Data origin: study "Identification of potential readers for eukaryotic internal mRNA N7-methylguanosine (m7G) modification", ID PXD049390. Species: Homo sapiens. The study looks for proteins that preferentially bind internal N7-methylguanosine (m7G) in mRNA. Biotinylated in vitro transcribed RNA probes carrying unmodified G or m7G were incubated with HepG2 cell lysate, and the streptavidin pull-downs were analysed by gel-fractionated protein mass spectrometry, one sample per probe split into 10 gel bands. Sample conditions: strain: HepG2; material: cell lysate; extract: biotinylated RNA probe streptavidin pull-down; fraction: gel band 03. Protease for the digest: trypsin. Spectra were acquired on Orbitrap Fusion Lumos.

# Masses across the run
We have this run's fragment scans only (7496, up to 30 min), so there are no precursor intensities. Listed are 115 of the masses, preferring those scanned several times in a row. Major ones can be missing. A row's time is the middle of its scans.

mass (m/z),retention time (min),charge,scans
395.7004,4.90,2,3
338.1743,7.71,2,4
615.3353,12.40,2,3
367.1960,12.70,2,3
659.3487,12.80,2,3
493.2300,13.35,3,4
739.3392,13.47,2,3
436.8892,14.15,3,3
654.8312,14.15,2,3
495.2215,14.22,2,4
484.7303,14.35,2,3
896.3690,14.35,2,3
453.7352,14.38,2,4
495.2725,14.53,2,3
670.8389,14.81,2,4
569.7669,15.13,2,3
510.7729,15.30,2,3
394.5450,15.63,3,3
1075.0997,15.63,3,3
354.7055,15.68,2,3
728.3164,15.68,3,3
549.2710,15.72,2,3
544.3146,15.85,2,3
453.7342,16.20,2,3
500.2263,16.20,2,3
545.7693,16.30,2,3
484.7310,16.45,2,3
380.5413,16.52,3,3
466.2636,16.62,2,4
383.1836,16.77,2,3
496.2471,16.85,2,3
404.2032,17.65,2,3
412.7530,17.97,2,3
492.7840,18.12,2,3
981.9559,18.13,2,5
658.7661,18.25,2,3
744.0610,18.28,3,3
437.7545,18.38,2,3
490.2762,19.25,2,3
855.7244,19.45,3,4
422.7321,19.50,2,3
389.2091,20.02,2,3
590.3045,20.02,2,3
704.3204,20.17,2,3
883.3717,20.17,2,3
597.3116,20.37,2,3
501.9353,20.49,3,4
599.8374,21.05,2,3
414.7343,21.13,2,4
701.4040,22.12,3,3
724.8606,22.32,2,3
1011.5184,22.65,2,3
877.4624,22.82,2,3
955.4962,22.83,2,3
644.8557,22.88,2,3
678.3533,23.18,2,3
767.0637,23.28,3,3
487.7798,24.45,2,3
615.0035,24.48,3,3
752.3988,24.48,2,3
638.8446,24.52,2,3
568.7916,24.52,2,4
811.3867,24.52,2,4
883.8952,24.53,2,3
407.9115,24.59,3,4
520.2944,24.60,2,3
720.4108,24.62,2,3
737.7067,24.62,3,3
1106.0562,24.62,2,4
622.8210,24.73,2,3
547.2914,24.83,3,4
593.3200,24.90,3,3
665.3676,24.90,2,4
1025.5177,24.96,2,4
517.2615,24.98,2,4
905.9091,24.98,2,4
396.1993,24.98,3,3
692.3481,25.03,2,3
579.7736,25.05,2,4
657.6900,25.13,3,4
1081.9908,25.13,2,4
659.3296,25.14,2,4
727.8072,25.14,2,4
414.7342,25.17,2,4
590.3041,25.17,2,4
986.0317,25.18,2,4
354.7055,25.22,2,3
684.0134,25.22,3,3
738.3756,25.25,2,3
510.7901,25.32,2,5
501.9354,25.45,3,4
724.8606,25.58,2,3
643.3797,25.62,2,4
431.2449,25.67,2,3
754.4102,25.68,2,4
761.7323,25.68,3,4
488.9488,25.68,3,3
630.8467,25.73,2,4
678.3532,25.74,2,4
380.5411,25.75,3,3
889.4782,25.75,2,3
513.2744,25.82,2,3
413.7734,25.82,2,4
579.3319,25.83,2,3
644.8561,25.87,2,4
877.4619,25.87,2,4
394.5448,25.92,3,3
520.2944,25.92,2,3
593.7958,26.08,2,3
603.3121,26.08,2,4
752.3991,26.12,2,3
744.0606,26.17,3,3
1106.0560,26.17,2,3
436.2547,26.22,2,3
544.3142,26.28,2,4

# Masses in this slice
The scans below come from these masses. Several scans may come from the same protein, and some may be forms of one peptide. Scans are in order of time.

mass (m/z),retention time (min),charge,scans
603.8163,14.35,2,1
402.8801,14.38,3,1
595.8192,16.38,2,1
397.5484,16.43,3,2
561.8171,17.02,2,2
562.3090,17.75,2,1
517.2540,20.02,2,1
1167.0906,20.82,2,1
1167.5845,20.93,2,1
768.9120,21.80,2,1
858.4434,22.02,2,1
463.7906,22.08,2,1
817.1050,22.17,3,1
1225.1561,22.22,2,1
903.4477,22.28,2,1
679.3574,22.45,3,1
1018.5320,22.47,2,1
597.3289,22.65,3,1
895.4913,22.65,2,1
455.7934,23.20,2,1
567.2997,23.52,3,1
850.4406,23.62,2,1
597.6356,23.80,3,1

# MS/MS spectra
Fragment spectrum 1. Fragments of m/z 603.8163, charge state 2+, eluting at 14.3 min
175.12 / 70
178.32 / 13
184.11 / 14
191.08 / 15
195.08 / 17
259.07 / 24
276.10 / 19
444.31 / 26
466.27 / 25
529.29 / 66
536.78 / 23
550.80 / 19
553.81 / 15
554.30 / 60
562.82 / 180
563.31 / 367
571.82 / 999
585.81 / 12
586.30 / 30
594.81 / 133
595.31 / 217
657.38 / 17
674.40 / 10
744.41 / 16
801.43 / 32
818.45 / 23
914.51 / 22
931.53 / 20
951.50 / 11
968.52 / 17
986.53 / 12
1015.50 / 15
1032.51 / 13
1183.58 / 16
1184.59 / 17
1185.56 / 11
Putative peptide: QM[+15.9949]LGSTELRR
Certainty: very strong, 99%
Next best: none
Peaks accounted for: 571.82 p-CH4SO^2 | 595.31 p-NH3^2 | 594.81 p-H2O^2 | 175.12 y1 | 801.43 y7-NH3 | 444.31 y3 | 466.27 y8^2 | 259.07 b2-NH3 | 818.45 y7 | 914.51 y8-NH3 | 931.53 y8 | 276.10 b2 | 968.52 b9-CH4SO | 744.41 y6-NH3 | 1015.50 b9-NH3 | 1032.51 b9

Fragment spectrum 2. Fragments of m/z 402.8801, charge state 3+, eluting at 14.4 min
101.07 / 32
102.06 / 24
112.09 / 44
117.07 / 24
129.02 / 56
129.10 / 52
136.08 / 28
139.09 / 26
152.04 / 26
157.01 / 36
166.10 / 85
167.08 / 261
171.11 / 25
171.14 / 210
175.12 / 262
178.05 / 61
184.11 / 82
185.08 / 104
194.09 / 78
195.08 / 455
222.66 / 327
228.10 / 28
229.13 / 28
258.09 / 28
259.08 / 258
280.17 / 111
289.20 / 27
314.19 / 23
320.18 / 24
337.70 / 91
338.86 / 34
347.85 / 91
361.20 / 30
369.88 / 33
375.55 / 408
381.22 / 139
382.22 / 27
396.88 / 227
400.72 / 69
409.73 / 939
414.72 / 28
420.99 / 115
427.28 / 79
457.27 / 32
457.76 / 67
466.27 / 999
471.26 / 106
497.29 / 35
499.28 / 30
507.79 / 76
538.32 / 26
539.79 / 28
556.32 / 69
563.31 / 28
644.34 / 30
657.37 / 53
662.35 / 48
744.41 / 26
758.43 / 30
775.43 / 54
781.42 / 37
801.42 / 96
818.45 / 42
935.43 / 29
Same neutral mass as scan 1, at another charge and at about the same time. Recurring here: scan 1's y1, y7 and y8^2.
Putative peptide: QM[+15.9949]LGSTELRR
Certainty: very strong, 99%
Next best: none
Peaks accounted for: 466.27 y8^2 | 409.73 y7^2 | 222.66 y3^2 | 175.12 y1 | 259.08 b2-NH3 | 396.88 p-H2O^3 | 381.22 y6^2 | 801.42 y7-NH3 | 337.70 y5^2 | 427.28 y3-NH3 | 507.79 y9-CH4SO^2 | 556.32 y4-NH3 | 400.72 y7-H2O^2 | 457.76 y8-NH3^2 | 657.37 y5-NH3 | 112.09 imm. R-NH3 | 818.45 y7 | 457.27 y8-H2O^2 | 101.07 a1 | 258.09 b2-H2O | 539.79 y9^2 | 171.11 LG internal | 102.06 imm. E | 314.19 y2-NH3

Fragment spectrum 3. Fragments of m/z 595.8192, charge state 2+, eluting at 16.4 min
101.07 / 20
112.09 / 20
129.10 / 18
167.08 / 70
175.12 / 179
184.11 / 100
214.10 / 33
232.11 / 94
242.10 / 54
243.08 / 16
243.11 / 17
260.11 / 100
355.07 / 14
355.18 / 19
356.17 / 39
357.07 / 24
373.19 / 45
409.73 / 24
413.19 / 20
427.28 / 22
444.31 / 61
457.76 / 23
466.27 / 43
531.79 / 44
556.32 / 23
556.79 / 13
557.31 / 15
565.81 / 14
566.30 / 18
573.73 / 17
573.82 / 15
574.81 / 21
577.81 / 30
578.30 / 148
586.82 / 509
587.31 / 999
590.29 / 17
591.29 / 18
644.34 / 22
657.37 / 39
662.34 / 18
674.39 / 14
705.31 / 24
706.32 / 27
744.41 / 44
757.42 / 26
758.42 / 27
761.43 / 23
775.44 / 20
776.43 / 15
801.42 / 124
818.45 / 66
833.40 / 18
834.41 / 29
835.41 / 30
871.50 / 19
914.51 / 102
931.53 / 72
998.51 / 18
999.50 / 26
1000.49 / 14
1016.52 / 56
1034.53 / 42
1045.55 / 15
Relative to scan 1, the neutral mass is about 15.99 Da lighter. Shared peaks include that scan's y1, y3, y7, y8 and y8^2. Moved by the same mass: that scan's b2 to 260.11, b9 to 1016.52.
Putative peptide: QMLGSTELRR
Certainty: very strong, 99%
Next best: none
Peaks accounted for: 587.31 p-NH3^2 | 586.82 p-H2O^2 | 175.12 y1 | 801.42 y7-NH3 | 914.51 y8-NH3 | 260.11 b2 | 232.11 a2 | 931.53 y8 | 818.45 y7 | 444.31 y3 | 1016.52 b9 | 242.10 b2-H2O | 373.19 b3 | 744.41 y6-NH3 | 531.79 y9^2 | 466.27 y8^2 | 657.37 y5-NH3 | 356.17 b3-NH3 | 999.50 b9-NH3 | 409.73 y7^2 | 556.32 y4-NH3 | 457.76 y8-NH3^2 | 761.43 y6 | 427.28 y3-NH3 | 413.19 b4-NH3 | 101.07 a1 | 112.09 imm. R-NH3 | 355.18 b3-H2O | 998.51 b9-H2O | 243.08 b2-NH3 | 1045.55 y9-NH3 | 674.39 y5

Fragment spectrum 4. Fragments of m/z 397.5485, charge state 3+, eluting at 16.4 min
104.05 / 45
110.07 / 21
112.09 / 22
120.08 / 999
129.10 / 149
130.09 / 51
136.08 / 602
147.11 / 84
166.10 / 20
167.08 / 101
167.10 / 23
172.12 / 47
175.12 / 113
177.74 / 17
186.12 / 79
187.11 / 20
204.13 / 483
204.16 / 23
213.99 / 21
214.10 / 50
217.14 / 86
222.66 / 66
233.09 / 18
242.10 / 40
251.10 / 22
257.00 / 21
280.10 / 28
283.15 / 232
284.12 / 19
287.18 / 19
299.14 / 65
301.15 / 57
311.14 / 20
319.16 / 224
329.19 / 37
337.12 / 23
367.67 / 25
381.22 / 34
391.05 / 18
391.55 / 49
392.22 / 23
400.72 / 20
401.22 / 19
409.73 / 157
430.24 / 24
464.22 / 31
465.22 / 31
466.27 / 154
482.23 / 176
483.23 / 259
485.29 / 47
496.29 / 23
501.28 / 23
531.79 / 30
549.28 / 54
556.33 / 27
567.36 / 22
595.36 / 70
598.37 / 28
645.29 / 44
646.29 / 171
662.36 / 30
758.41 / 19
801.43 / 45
Same neutral mass as scan 3, at another charge and at about the same time. Shared peaks include that scan's y1, y7^2, y8^2 and y9^2.
Putative peptide: QMLGSTELRR
Certainty: strong, 90%
Next best: none
Peaks accounted for: 409.73 y7^2 | 466.27 y8^2 | 175.12 y1 | 222.66 y3^2 | 391.55 p-H2O^3 | 104.05 imm. M | 801.43 y7-NH3 | 242.10 b2-H2O | 381.22 y6^2 | 531.79 y9^2 | 556.33 y4-NH3 | 112.09 imm. R-NH3 | 400.72 y7-H2O^2 | 287.18 y4^2 | 401.22 y7-NH3^2

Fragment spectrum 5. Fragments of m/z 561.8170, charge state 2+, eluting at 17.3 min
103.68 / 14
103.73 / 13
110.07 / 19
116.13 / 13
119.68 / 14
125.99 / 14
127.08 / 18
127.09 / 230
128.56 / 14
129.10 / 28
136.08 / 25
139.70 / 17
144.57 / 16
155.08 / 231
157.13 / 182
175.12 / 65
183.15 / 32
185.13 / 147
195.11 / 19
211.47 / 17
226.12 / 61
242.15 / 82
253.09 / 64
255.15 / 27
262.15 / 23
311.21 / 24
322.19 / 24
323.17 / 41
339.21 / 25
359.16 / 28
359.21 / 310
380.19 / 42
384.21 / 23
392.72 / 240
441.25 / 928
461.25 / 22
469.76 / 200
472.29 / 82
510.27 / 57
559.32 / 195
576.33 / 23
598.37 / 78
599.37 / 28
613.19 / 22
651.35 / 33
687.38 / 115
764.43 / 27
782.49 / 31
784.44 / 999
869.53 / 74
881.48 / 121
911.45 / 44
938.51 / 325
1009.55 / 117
Putative peptide: LAGPPQSLPSR
Certainty: very strong, 99%
Next best: none
Peaks accounted for: 784.44 y7 | 441.25 y8^2 | 938.51 y9 | 359.21 y3 | 392.72 y7^2 | 155.08 GP internal | 127.09 GP-CO internal | 469.76 y9^2 | 559.32 y5 | 157.13 a2 | 185.13 b2 | 881.48 y8 | 1009.55 y10 | 687.38 y6 | 242.15 b3 | 472.29 y4 | 175.12 y1 | 226.12 PQ internal | 380.19 GPPQ internal | 323.17 PPQ internal | 651.35 b7 | 764.43 b8 | 339.21 b4 | 311.21 a4 | 384.21 y7-NH3^2 | 262.15 y2 | 195.11 PP internal

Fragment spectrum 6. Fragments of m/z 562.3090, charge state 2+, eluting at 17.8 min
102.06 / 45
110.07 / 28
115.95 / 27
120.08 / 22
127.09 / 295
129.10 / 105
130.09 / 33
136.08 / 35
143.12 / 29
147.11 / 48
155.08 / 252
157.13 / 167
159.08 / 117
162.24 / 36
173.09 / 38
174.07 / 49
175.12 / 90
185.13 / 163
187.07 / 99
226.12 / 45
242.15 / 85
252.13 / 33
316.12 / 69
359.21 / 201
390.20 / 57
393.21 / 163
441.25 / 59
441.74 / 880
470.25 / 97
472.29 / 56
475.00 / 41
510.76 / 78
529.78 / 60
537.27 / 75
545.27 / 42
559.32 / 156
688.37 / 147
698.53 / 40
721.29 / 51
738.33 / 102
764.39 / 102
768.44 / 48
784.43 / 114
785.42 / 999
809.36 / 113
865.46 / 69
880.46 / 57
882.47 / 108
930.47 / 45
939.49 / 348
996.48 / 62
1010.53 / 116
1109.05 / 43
Against scan 5, the neutral mass is about 0.98 Da heavier. The peaks in common include scan 5's b2, b3, y1, y3, y4 and y5. Moved by the same mass, divided by the ion's charge: that scan's y6 to 688.37, y7 to 785.42, y7^2 to 393.21, y8 to 882.47, y8^2 to 441.74.
Putative peptide: LAGPPQ[+0.9840]SLPSR
Certainty: very strong, 99%
Next best: none
Peaks accounted for: 785.42 y7 | 441.74 y8^2 | 939.49 y9 | 127.09 GP-CO internal | 155.08 GP internal | 359.21 y3 | 157.13 a2 | 185.13 b2 | 393.21 y7^2 | 559.32 y5 | 688.37 y6 | 1010.53 y10 | 882.47 y8 | 470.25 y9^2 | 175.12 y1 | 242.15 b3 | 472.29 y4 | 226.12 AGP internal | 252.13 GPP internal

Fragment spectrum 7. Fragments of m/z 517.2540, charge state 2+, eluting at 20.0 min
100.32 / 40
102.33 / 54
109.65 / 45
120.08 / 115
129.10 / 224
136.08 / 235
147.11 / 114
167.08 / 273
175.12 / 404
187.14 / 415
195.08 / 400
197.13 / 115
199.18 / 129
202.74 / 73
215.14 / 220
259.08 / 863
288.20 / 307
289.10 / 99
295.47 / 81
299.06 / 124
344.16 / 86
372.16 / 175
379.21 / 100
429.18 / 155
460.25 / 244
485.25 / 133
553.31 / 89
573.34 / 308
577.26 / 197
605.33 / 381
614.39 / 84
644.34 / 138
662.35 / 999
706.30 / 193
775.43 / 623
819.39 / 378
Putative peptide: [-17.0265]-QM[+15.9949]LGSTELR
Certainty: very strong, 98%
Next best: none
Peaks accounted for: 662.35 y6 | 259.08 b2 | 775.43 y7 | 175.12 y1 | 195.08 b2-CH4SO | 605.33 y5 | 288.20 y2 | 372.16 b3 | 429.18 b4 | 644.34 y6-H2O | 485.25 p-CH4SO^2 | 344.16 a3

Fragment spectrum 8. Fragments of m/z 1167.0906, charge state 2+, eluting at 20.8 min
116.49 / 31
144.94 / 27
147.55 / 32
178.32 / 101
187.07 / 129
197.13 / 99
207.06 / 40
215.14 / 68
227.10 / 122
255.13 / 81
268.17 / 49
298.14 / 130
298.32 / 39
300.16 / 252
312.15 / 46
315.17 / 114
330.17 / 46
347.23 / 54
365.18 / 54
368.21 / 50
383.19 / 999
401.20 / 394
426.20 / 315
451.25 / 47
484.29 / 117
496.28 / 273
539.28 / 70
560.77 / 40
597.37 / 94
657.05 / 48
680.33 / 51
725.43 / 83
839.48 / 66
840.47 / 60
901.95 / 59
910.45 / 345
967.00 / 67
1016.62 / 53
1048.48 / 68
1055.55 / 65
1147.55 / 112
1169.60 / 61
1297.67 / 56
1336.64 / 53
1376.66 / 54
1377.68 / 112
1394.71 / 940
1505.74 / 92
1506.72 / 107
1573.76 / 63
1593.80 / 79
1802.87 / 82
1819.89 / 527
Putative peptide: DALTLPEAQPQNSENGALHVTK
Certainty: very strong, 99%
Next best: none
Peaks accounted for: 383.19 b4-H2O | 1394.71 y13 | 1819.89 y17 | 401.20 b4 | 910.45 y17^2 | 426.20 PEAQ internal | 496.28 b5-H2O | 300.16 b3 | 298.14 PEA internal | 187.07 b2 | 227.10 PE internal | 484.29 y4 | 1377.68 y13-NH3 | 197.13 LT-H2O internal | 597.37 y5 | 1505.74 y14-NH3 | 725.43 y7 | 1802.87 y17-NH3 | 1593.80 y15 | 215.14 LT internal | 967.00 y18^2 | 839.48 y8 | 1055.55 y10 | 1169.60 y11 | 901.95 y17-NH3^2 | 1297.67 y12 | 347.23 y3

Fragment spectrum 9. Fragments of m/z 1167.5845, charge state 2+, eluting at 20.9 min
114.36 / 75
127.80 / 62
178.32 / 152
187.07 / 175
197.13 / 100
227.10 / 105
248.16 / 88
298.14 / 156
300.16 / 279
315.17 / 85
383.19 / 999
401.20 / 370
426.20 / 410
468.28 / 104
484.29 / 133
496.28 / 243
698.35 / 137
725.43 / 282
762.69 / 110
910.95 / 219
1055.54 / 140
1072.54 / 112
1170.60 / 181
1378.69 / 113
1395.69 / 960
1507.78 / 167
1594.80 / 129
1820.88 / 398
Against scan 8, the neutral mass is about 0.99 Da heavier. Recurring here: scan 8's b2, b3, b4, y4, y7 and y10. Moved by the same mass, divided by the ion's charge: that scan's y11 to 1170.60, y13 to 1395.69, y15 to 1594.80, y17 to 1820.88, y17^2 to 910.95.
Putative peptide: DALTLPEAQPQN[+0.9840]SENGALHVTK
Certainty: weak, 50%
Next best: DALTLPEAQPQNSEN[+0.9840]GALHVTK (weak, 40%); DALTLPEAQPQ[+0.9840]NSENGALHVTK (very weak, 5%)
The doubt is over which residue is modified.
Peaks accounted for, taking the likeliest candidate: 383.19 b4-H2O | 1395.69 y13 | 426.20 PEAQ internal | 1820.88 y17 | 401.20 b4 | 725.43 y7 | 300.16 b3 | 496.28 b5-H2O | 910.95 y17^2 | 1170.60 y11 | 187.07 b2 | 298.14 PEA internal | 1055.54 y10 | 698.35 y13^2 | 484.29 y4 | 1594.80 y15 | 227.10 PE internal | 248.16 y2

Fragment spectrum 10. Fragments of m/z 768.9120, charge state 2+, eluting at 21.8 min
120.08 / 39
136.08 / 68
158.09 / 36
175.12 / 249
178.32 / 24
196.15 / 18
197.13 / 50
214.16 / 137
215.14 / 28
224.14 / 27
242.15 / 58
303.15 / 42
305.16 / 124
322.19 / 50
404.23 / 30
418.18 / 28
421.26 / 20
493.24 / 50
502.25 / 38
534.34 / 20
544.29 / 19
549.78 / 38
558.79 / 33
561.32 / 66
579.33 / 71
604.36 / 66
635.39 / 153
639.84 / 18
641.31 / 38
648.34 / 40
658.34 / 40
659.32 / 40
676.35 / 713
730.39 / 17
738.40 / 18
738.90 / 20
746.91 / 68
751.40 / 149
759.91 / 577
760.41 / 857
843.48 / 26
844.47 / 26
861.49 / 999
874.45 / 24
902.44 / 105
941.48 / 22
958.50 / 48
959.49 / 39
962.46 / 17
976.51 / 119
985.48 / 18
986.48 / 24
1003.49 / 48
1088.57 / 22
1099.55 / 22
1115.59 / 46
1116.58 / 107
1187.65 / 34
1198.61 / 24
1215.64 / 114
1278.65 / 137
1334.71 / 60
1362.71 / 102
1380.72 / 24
Putative peptide: QIYRDPETLVFR
Certainty: very strong, 99%
Next best: none
Peaks accounted for: 861.49 y7 | 760.41 p-NH3^2 | 676.35 b5 | 759.91 p-H2O^2 | 175.12 y1 | 635.39 y5 | 214.16 a2 | 1278.65 y10-NH3 | 305.16 y2-NH3 | 976.51 y8 | 1215.64 b10 | 1116.58 b9 | 902.44 b7 | 1362.71 b11 | 136.08 imm. Y | 561.32 b4 | 1334.71 a11 | 242.15 b2 | 197.13 TL-H2O internal | 493.24 b8-H2O^2 | 322.19 y2 | 1003.49 b8 | 958.50 y8-H2O | 1115.59 y9-NH3 | 659.32 b5-NH3 | 658.34 b5-H2O | 648.34 y10^2 | 120.08 imm. F | 959.49 y8-NH3 | 549.78 b9-H2O^2 | 502.25 b8^2 | 158.09 y1-NH3 | 1187.65 a10 | 558.79 b9^2 | 404.23 y3-NH3 | 215.14 TL internal | 224.14 b2-H2O | 844.47 y7-H2O+i | 843.48 y7-H2O | 874.45 a7 | 1099.55 b9-NH3 | 1088.57 a9 | 534.34 y4 | 421.26 y3 | 544.29 b4-NH3 | 639.84 y10-NH3^2 | 985.48 b8-H2O

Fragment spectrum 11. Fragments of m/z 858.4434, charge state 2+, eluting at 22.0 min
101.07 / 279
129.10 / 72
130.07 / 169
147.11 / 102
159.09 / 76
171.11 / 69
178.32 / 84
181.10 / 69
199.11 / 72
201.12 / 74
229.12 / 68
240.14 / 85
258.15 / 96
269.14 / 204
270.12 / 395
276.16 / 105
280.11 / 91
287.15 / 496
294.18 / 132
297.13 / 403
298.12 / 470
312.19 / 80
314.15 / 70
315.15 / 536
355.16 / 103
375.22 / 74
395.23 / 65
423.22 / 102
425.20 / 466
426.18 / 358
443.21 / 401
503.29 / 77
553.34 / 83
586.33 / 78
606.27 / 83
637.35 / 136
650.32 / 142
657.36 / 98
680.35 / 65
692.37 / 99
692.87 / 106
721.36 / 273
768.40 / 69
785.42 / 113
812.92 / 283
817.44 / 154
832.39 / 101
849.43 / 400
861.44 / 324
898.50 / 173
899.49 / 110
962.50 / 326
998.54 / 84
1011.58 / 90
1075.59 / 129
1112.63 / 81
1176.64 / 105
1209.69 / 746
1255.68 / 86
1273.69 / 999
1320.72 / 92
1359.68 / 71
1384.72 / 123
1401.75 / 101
Putative peptide: QWQPTLLQAM[+15.9949]QVEK
Certainty: very strong, 99%
Next best: none
Peaks accounted for: 1273.69 y11 | 1209.69 y11-CH4SO | 315.15 b2 | 287.15 a2 | 298.12 b2-NH3 | 425.20 b3-H2O | 443.21 b3 | 426.18 b3-NH3 | 962.50 y8 | 101.07 a1 | 721.36 y6 | 898.50 y8-CH4SO | 650.32 y5 | 637.35 y11^2 | 294.18 PTL-H2O internal | 1075.59 y9 | 1384.72 y12-NH3 | 785.42 y13-H2O^2 | 692.87 y12-H2O^2+i | 1176.64 y10 | 276.16 y2 | 147.11 y1 | 1401.75 y12 | 832.39 y7-NH3 | 692.37 y12-H2O^2 | 657.36 y6-CH4SO | 258.15 y2-H2O | 1011.58 y9-CH4SO | 1255.68 y11-H2O | 553.34 PTLLQ internal | 312.19 PTL internal | 586.33 y5-CH4SO | 503.29 y4 | 159.09 imm. W | 375.22 y3 | 201.12 VE-CO internal | 199.11 PT internal | 129.10 y1-H2O | 171.11 PT-CO internal | 181.10 PT-H2O internal | 229.12 VE internal

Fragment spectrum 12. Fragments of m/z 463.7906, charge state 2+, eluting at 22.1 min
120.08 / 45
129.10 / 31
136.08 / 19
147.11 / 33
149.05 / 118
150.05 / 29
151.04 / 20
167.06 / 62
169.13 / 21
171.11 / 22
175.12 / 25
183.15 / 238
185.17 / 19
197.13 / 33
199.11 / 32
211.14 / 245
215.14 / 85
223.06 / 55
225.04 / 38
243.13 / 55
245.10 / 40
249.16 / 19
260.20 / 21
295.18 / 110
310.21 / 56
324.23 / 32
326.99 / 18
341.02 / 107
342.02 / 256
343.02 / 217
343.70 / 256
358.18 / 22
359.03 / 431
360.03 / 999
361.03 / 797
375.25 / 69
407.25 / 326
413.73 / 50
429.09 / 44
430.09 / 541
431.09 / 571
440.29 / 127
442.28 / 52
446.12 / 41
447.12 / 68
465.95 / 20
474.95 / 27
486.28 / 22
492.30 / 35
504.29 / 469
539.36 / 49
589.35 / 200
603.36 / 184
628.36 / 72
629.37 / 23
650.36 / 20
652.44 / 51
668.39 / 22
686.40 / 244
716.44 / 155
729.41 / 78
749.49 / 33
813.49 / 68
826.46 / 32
Putative peptide: LPLVPM[+15.9949]LK
Certainty: very strong, 99%
Next best: none
Peaks accounted for: 504.29 y4 | 407.25 y7^2 | 211.14 b2 | 183.15 a2 | 603.36 y5 | 716.44 y6 | 440.29 y4-CH4SO | 375.25 y7-CH4SO^2 | 813.49 y7 | 310.21 PLV internal | 652.44 y6-CH4SO | 539.36 y5-CH4SO | 749.49 y7-CH4SO | 147.11 y1 | 324.23 b3 | 129.10 y1-H2O | 358.18 PM[+15.9949]L internal | 486.28 y4-H2O | 260.20 y2

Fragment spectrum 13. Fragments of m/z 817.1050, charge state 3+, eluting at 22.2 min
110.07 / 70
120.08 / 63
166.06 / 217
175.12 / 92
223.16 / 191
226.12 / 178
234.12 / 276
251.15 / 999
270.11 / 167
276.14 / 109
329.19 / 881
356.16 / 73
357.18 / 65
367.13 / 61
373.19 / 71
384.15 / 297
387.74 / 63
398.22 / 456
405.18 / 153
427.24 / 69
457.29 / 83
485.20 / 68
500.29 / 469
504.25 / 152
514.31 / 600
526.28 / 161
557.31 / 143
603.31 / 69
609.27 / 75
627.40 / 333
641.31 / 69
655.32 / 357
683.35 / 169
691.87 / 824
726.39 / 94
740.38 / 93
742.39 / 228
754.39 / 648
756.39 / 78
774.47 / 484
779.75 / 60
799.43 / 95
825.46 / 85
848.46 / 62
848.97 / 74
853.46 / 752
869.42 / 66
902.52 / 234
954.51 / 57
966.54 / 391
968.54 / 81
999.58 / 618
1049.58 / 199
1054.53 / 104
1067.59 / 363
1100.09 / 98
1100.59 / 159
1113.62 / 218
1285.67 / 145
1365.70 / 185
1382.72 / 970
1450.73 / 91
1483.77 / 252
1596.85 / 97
Putative peptide: LHFQEVVLTPGDNPQFLGKPGR
Certainty: very strong, 99%
Next best: none
Peaks accounted for: 251.15 b2 | 1382.72 y13 | 329.19 y3 | 691.87 y13^2 | 853.46 b7 | 754.39 b6 | 999.58 y9 | 514.31 y5 | 774.47 y7 | 500.29 y9^2 | 398.22 b3 | 966.54 b8 | 1067.59 b9 | 655.32 b5 | 627.40 y6 | 384.15 PGDN internal | 1483.77 y14 | 902.52 y8 | 742.39 y14^2 | 1113.62 y10 | 1049.58 b9-H2O | 223.16 a2 | 1365.70 y13-NH3 | 226.12 PQ internal | 683.35 y13-NH3^2 | 270.11 PGD internal | 526.28 b4 | 1100.59 b20-H2O^2 | 405.18 FQE internal | 504.25 FQEV internal | 1285.67 y12 | 557.31 y10^2 | 276.14 FQ internal | 1100.09 y20^2 | 1596.85 y15 | 726.39 a6 | 175.12 y1 | 1450.73 b13 | 825.46 a7 | 457.29 y4 | 609.27 PGDNPQ internal | 848.97 y16^2+i | 373.19 PQF internal | 110.07 imm. H | 427.24 b7^2 | 357.18 QEV internal | 120.08 imm. F | 387.74 y7^2 | 848.46 y16^2

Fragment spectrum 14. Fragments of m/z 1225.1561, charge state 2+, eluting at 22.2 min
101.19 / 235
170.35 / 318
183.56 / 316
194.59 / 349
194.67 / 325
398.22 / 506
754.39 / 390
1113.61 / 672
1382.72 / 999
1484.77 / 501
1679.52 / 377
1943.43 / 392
Same neutral mass as scan 13, at another charge and at about the same time. Recurring here: scan 13's b3, b6, y10 and y13.
Putative peptide: LHFQEVVLTPGDNPQFLGKPGR
Certainty: weak, 60%
Next best: none
Peaks accounted for: 1382.72 y13 | 1113.61 y10 | 398.22 b3 | 754.39 b6

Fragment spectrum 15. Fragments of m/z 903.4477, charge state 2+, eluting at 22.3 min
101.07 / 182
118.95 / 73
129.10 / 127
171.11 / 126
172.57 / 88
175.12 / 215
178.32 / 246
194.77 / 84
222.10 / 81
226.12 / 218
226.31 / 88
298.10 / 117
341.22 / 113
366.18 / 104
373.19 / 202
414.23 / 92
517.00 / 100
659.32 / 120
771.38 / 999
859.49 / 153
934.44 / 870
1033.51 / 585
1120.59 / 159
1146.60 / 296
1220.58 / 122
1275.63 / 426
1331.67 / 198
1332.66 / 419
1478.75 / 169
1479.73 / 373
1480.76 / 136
Putative peptide: TPQFGQLVYPAGGAQDR via the M+1 peak
Certainty: weak, 55%
Next best: TPQFGQ[+0.9840]LVYPAGGAQDR (very weak, 30%)
A deamidated peptide is hard to tell from a heavier isotope of the unmodified one.
Peaks accounted for, taking the likeliest candidate: 771.38 y8 | 934.44 y9 | 1033.51 y10 | 1332.66 y13+i | 1146.60 y11 | 226.12 PQ internal | 175.12 y1 | 373.19 PQF internal | 1331.67 y13 | 101.07 imm. Q | 1478.75 y14 | 171.11 a2 | 659.32 b6 | 341.22 QLV internal

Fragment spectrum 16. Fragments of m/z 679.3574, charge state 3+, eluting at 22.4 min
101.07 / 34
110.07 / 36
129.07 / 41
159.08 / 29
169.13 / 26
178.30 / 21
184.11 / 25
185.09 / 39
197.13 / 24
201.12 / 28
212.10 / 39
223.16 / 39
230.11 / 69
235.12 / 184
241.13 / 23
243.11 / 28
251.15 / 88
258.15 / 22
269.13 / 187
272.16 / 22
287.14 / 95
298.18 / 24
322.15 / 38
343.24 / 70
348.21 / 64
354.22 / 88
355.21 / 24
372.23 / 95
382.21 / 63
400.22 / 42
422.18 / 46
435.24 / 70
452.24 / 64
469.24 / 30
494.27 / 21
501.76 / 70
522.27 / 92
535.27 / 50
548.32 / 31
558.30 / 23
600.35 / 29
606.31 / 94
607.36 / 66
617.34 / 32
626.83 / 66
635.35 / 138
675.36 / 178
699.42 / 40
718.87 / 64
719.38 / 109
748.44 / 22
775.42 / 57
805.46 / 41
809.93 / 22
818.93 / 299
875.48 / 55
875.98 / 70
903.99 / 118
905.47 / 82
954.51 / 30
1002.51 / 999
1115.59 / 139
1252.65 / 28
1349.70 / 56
Putative peptide: GATGISLSPHLPGELAIC[+57.0215]SR
Certainty: very strong, 99%
Next best: none
Peaks accounted for: 1002.51 y9 | 818.93 y15^2 | 269.13 b4-H2O | 235.12 PH internal | 675.36 y12^2 | 1115.59 y10 | 903.99 y17^2 | 287.14 b4 | 372.23 a5 | 606.31 y5 | 251.15 HL internal | 501.76 y9^2 | 875.98 y16^2+i | 435.24 LSPH internal | 230.11 b3 | 626.83 y11^2 | 348.21 PHL internal | 718.87 y13^2 | 452.24 b10-H2O^2 | 382.21 b5-H2O | 775.42 y14^2 | 1349.70 y12 | 875.48 y16^2 | 535.27 y4 | 422.18 y3 | 400.22 b5 | 129.07 b2 | 212.10 b3-H2O | 223.16 HL-CO internal | 185.09 SP internal | 322.15 SPH internal | 110.07 imm. H | 101.07 a2 | 954.51 y18^2 | 469.24 b6-H2O | 159.08 TG internal | 1252.65 y11 | 201.12 IS internal | 298.18 LSP internal | 558.30 y10^2 | 258.15 GIS internal | 809.93 y15-H2O^2

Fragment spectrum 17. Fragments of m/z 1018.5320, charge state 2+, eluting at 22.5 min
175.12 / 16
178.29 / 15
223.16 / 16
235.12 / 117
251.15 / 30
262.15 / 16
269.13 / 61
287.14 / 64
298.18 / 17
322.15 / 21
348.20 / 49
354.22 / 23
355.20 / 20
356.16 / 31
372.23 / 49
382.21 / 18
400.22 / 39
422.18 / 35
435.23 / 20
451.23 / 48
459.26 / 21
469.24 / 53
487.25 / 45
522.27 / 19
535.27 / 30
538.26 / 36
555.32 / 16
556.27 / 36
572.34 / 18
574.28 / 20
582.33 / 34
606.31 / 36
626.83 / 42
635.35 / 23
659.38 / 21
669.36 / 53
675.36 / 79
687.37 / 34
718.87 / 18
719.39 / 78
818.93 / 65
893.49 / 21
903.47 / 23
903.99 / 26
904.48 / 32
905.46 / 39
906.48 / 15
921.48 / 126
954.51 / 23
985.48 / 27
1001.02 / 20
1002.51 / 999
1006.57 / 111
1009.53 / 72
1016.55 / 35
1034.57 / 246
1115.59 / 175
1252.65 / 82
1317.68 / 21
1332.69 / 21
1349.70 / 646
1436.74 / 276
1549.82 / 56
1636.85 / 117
Same neutral mass as scan 16, at another charge and at about the same time. Shared peaks include scan 16's y11, y11^2, y12, y12^2, y13^2, y15^2, y17^2 and y18^2.
Putative peptide: GATGISLSPHLPGELAIC[+57.0215]SR
Certainty: very strong, 99%
Next best: none
Peaks accounted for: 1002.51 y9 | 1349.70 y12 | 1436.74 y13 | 1034.57 b11 | 1115.59 y10 | 921.48 b10 | 1636.85 y15 | 235.12 PH internal | 1006.57 a11 | 1252.65 y11 | 675.36 y12^2 | 719.39 y6 | 1009.53 p-H2O^2 | 818.93 y15^2 | 287.14 b4 | 269.13 b4-H2O | 1549.82 y14 | 469.24 b6-H2O | 669.36 b8-H2O | 372.23 a5 | 348.20 PHL internal | 487.25 b6 | 626.83 y11^2 | 905.46 y8 | 400.22 b5 | 606.31 y5 | 422.18 y3 | 1016.55 b11-H2O | 582.33 b7-H2O | 687.37 b8 | 535.27 y4 | 251.15 HL internal | 985.48 y9-NH3 | 903.99 y17^2 | 903.47 b10-H2O | 954.51 y18^2 | 893.49 a10 | 1332.69 y12-NH3 | 459.26 a6 | 659.38 a8 | 1317.68 b14 | 322.15 SPH internal | 435.23 LSPH internal | 382.21 b5-H2O | 718.87 y13^2 | 298.18 LSP internal | 175.12 y1 | 262.15 y2 | 223.16 HL-CO internal

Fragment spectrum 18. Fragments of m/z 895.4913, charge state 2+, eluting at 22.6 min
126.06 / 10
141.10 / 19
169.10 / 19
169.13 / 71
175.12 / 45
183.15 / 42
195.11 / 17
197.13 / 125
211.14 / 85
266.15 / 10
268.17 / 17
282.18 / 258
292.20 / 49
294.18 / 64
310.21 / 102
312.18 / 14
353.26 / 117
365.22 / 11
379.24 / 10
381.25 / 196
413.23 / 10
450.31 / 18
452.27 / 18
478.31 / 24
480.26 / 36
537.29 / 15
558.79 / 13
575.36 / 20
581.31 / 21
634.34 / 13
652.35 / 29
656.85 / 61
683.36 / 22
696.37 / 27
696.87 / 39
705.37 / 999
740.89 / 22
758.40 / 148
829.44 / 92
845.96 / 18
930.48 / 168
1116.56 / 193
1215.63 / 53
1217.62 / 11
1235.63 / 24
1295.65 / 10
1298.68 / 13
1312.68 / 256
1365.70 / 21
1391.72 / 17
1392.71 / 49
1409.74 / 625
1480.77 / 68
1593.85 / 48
Putative peptide: VPLAPPVWTAPTFTHR
Certainty: very strong, 99%
Next best: none
Peaks accounted for: 705.37 y12^2 | 1409.74 y12 | 282.18 PLA internal | 1312.68 y11 | 381.25 b4 | 1116.56 y9 | 930.48 y8 | 758.40 y6 | 197.13 b2 | 353.26 a4 | 310.21 b3 | 829.44 y7 | 211.14 PL internal | 169.13 a2 | 1480.77 y13 | 294.18 PPV internal | 656.85 y11^2 | 1215.63 y10 | 1392.71 y12-NH3 | 292.20 b3-H2O | 1593.85 y14 | 175.12 y1 | 183.15 PL-CO internal | 696.87 y12-NH3^2 | 480.26 PPVW internal | 652.35 PPVWTA internal | 696.37 y12-H2O^2 | 478.31 b5 | 740.89 y13^2 | 581.31 PPVWT internal | 575.36 b6 | 169.10 AP internal | 141.10 AP-CO internal | 845.96 y15^2 | 450.31 a5 | 195.11 PP internal | 312.18 y2 | 558.79 y9^2 | 365.22 APPV internal | 379.24 PLAP internal | 413.23 y3 | 266.15 APP internal

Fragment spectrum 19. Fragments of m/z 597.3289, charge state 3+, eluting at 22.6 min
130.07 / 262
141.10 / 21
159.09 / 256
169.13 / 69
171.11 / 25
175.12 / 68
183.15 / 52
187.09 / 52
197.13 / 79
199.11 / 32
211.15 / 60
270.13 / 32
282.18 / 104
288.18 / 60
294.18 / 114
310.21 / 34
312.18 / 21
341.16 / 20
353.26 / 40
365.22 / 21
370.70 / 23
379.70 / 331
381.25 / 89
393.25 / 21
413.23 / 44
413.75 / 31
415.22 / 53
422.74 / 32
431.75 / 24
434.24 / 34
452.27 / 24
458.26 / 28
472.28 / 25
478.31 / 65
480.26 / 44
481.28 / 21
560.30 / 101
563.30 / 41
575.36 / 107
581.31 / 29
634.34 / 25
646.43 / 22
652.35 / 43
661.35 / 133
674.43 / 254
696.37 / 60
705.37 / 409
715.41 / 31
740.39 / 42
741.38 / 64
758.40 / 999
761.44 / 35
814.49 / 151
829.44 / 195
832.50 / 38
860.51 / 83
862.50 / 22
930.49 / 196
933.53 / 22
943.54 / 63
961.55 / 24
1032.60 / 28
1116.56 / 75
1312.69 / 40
The same neutral mass as scan 18, at another charge and at about the same time. Shared peaks include scan 18's y2, y3, y6, y7, y8, y9, y11 and y12^2.
Putative peptide: VPLAPPVWTAPTFTHR
Certainty: strong, 95%
Next best: none
Peaks accounted for: 758.40 y6 | 705.37 y12^2 | 379.70 y6^2 | 159.09 imm. W | 674.43 b7 | 930.49 y8 | 829.44 y7 | 661.35 y5 | 294.18 PPV internal | 575.36 b6 | 282.18 PLA internal | 560.30 y4 | 381.25 b4 | 860.51 b8 | 197.13 b2 | 1116.56 y9 | 169.13 a2 | 175.12 y1 | 478.31 b5 | 943.54 b9-H2O | 696.37 y12-H2O^2 | 211.15 PL internal | 415.22 y7^2 | 183.15 PL-CO internal | 413.23 y3 | 480.26 PPVW internal | 652.35 PPVWTA internal | 740.39 y6-H2O | 1312.69 y11 | 353.26 a4 | 310.21 b3 | 199.11 PT internal | 581.31 PPVWT internal | 1032.60 b10 | 171.11 PT-CO internal | 961.55 b9 | 370.70 y6-H2O^2 | 646.43 a7 | 365.22 APPV internal | 312.18 y2

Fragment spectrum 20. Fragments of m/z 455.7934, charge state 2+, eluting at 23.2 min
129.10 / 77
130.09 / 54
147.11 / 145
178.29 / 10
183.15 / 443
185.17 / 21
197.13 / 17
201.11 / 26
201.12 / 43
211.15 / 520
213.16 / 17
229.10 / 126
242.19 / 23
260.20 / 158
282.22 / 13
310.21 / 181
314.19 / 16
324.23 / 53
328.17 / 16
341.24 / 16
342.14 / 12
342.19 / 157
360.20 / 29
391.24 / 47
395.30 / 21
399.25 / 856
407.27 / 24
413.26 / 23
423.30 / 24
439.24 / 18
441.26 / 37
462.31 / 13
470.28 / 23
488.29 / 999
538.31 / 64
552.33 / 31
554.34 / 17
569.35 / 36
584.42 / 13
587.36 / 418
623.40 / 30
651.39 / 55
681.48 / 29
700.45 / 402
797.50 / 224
Relative to scan 12, the neutral mass is about 15.99 Da lighter. Recurring here: that scan's b2, b3, y1 and y2. Moved by the same mass, divided by the ion's charge: that scan's y4 to 488.29, y5 to 587.36, y6 to 700.45, y7 to 797.50, y7^2 to 399.25.
Putative peptide: LPLVPMLK
Certainty: very strong, 99%
Next best: none
Peaks accounted for: 488.29 y4 | 399.25 y7^2 | 211.15 b2 | 183.15 a2 | 587.36 y5 | 700.45 y6 | 797.50 y7 | 310.21 PLV internal | 260.20 y2 | 342.19 PML internal | 147.11 y1 | 229.10 PM internal | 129.10 y1-H2O | 538.31 PLVPM internal | 651.39 b6 | 130.09 y1-NH3 | 324.23 b3 | 391.24 y3 | 441.26 LVPM internal | 623.40 a6 | 201.11 PM-CO internal | 423.30 b4 | 407.27 PLVP internal | 470.28 y4-H2O | 242.19 y2-H2O | 185.17 LV-CO internal | 395.30 a4 | 197.13 VP internal | 213.16 LV internal | 328.17 VPM internal

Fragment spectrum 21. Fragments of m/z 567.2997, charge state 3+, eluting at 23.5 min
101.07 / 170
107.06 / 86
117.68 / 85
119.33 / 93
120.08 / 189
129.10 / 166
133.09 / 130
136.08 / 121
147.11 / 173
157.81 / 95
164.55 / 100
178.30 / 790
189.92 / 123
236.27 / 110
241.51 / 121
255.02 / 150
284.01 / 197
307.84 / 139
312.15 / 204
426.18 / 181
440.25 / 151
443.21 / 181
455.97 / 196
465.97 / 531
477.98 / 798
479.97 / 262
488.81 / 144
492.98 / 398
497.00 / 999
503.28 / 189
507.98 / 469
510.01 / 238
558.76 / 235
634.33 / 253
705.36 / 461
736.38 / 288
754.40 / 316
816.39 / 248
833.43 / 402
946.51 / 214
Compared with scan 11, this peptide measures about 15.99 Da lighter. Recurring here: that scan's b3, y1 and y4. Moved by the same mass: scan 11's y5 to 634.33, y6 to 705.36, y8 to 946.51.
Putative peptide: QWQPTLLQAMQVEK
Certainty: very strong, 99%
Next best: none
Peaks accounted for: 705.36 y6 | 833.43 y7 | 754.40 b6 | 736.38 b6-H2O | 634.33 y5 | 816.39 y7-NH3 | 946.51 y8 | 503.28 y4 | 426.18 b3-NH3 | 443.21 b3 | 147.11 y1 | 101.07 a1 | 129.10 y1-H2O | 440.25 QPTL internal

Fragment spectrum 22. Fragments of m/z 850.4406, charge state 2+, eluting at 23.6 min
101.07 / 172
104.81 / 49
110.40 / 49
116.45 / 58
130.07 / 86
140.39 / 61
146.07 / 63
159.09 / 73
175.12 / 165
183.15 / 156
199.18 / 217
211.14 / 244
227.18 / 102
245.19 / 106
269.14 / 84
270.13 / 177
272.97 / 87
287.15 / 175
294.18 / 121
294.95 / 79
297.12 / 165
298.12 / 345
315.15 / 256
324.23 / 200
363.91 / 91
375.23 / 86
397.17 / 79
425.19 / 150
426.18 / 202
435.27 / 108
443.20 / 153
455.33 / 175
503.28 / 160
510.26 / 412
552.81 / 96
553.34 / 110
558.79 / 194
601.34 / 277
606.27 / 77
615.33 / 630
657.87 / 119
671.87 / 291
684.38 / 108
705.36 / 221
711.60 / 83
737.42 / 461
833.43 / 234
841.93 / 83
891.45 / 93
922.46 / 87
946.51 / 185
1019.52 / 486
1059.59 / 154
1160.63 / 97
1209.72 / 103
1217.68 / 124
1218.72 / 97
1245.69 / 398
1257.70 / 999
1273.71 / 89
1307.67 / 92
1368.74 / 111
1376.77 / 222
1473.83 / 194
The same neutral mass as scan 21, in a different charge state and at about the same time. Recurring here: scan 21's b3, y4, y6, y7 and y8.
Putative peptide: QWQPTLLQAMQVEK
Certainty: strong, 90%
Next best: none
Peaks accounted for: 1257.70 y11 | 298.12 b2-NH3 | 315.15 b2 | 833.43 y7 | 705.36 y6 | 426.18 b3-NH3 | 946.51 y8 | 287.15 a2 | 101.07 a1 | 503.28 y4 | 1059.59 y9 | 443.20 b3 | 425.19 b3-H2O | 1368.74 y12-NH3 | 553.34 PTLLQ internal | 684.38 y12-H2O^2 | 1160.63 y10 | 1307.67 b11-H2O | 375.23 y3 | 841.93 p-NH3^2 | 159.09 imm. W

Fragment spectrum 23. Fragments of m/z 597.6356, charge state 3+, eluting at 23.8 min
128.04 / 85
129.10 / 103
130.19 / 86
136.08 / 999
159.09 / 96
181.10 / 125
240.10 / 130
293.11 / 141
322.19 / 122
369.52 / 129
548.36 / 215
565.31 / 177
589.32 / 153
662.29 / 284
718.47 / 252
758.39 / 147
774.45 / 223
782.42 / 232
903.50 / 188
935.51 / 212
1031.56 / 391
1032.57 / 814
Putative peptide: M[+15.9949]LDTQGPPGC[+57.0215]GLLLFR
Certainty: strong, 90%
Next best: none
Peaks accounted for: 1032.57 y9 | 662.29 b6 | 718.47 y6 | 548.36 y4 | 935.51 y8 | 565.31 y10^2 | 322.19 y2

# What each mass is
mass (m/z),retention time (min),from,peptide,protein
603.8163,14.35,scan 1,QM[+15.9949]LGSTELRR,TAF1C
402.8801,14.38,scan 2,QM[+15.9949]LGSTELRR,TAF1C
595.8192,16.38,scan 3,QMLGSTELRR,TAF1C
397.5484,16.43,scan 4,QMLGSTELRR,TAF1C
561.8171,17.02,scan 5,LAGPPQSLPSR,TAF1C
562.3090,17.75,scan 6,LAGPPQ[+0.9840]SLPSR,TAF1C
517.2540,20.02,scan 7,[-17.0265]-QM[+15.9949]LGSTELR,TAF1C
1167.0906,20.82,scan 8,DALTLPEAQPQNSENGALHVTK,TAF1C
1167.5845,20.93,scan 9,DALTLPEAQPQN[+0.9840]SENGALHVTK (site uncertain),TAF1C
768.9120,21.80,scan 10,QIYRDPETLVFR,TAF1C
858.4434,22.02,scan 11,QWQPTLLQAM[+15.9949]QVEK,TAF1C
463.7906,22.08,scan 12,LPLVPM[+15.9949]LK,TAF1C
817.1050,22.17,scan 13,LHFQEVVLTPGDNPQFLGKPGR,TAF1C
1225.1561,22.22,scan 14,LHFQEVVLTPGDNPQFLGKPGR (uncertain),"TAF1C, if the peptide is right"
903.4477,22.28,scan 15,TPQFGQLVYPAGGAQDR via the M+1 peak (uncertain),TAF1C
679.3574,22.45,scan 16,GATGISLSPHLPGELAIC[+57.0215]SR,TAF1C
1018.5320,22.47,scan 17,GATGISLSPHLPGELAIC[+57.0215]SR,TAF1C
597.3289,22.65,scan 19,VPLAPPVWTAPTFTHR,TAF1C
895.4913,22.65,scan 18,VPLAPPVWTAPTFTHR,TAF1C
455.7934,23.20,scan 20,LPLVPMLK,TAF1C
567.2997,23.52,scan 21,QWQPTLLQAMQVEK,TAF1C
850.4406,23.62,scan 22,QWQPTLLQAMQVEK,TAF1C
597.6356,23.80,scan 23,M[+15.9949]LDTQGPPGC[+57.0215]GLLLFR,TAF1C

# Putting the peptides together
- Scans 1, 2, 3, 4, 5, 6, 7, 8, 9, 10, 11, 12, 13, 15, 16, 17, 18, 19, 20, 21, 22 and 23: 12 peptides of TATA box-binding protein-associated factor RNA polymerase I subunit C (TAF1C, Q15572). These scans cover residues 33-54, 223-261, 324-357, 372-383, 410-425, 472-479, 529-539 and 646-671 of its 869 residues. Scan 14 may belong here too.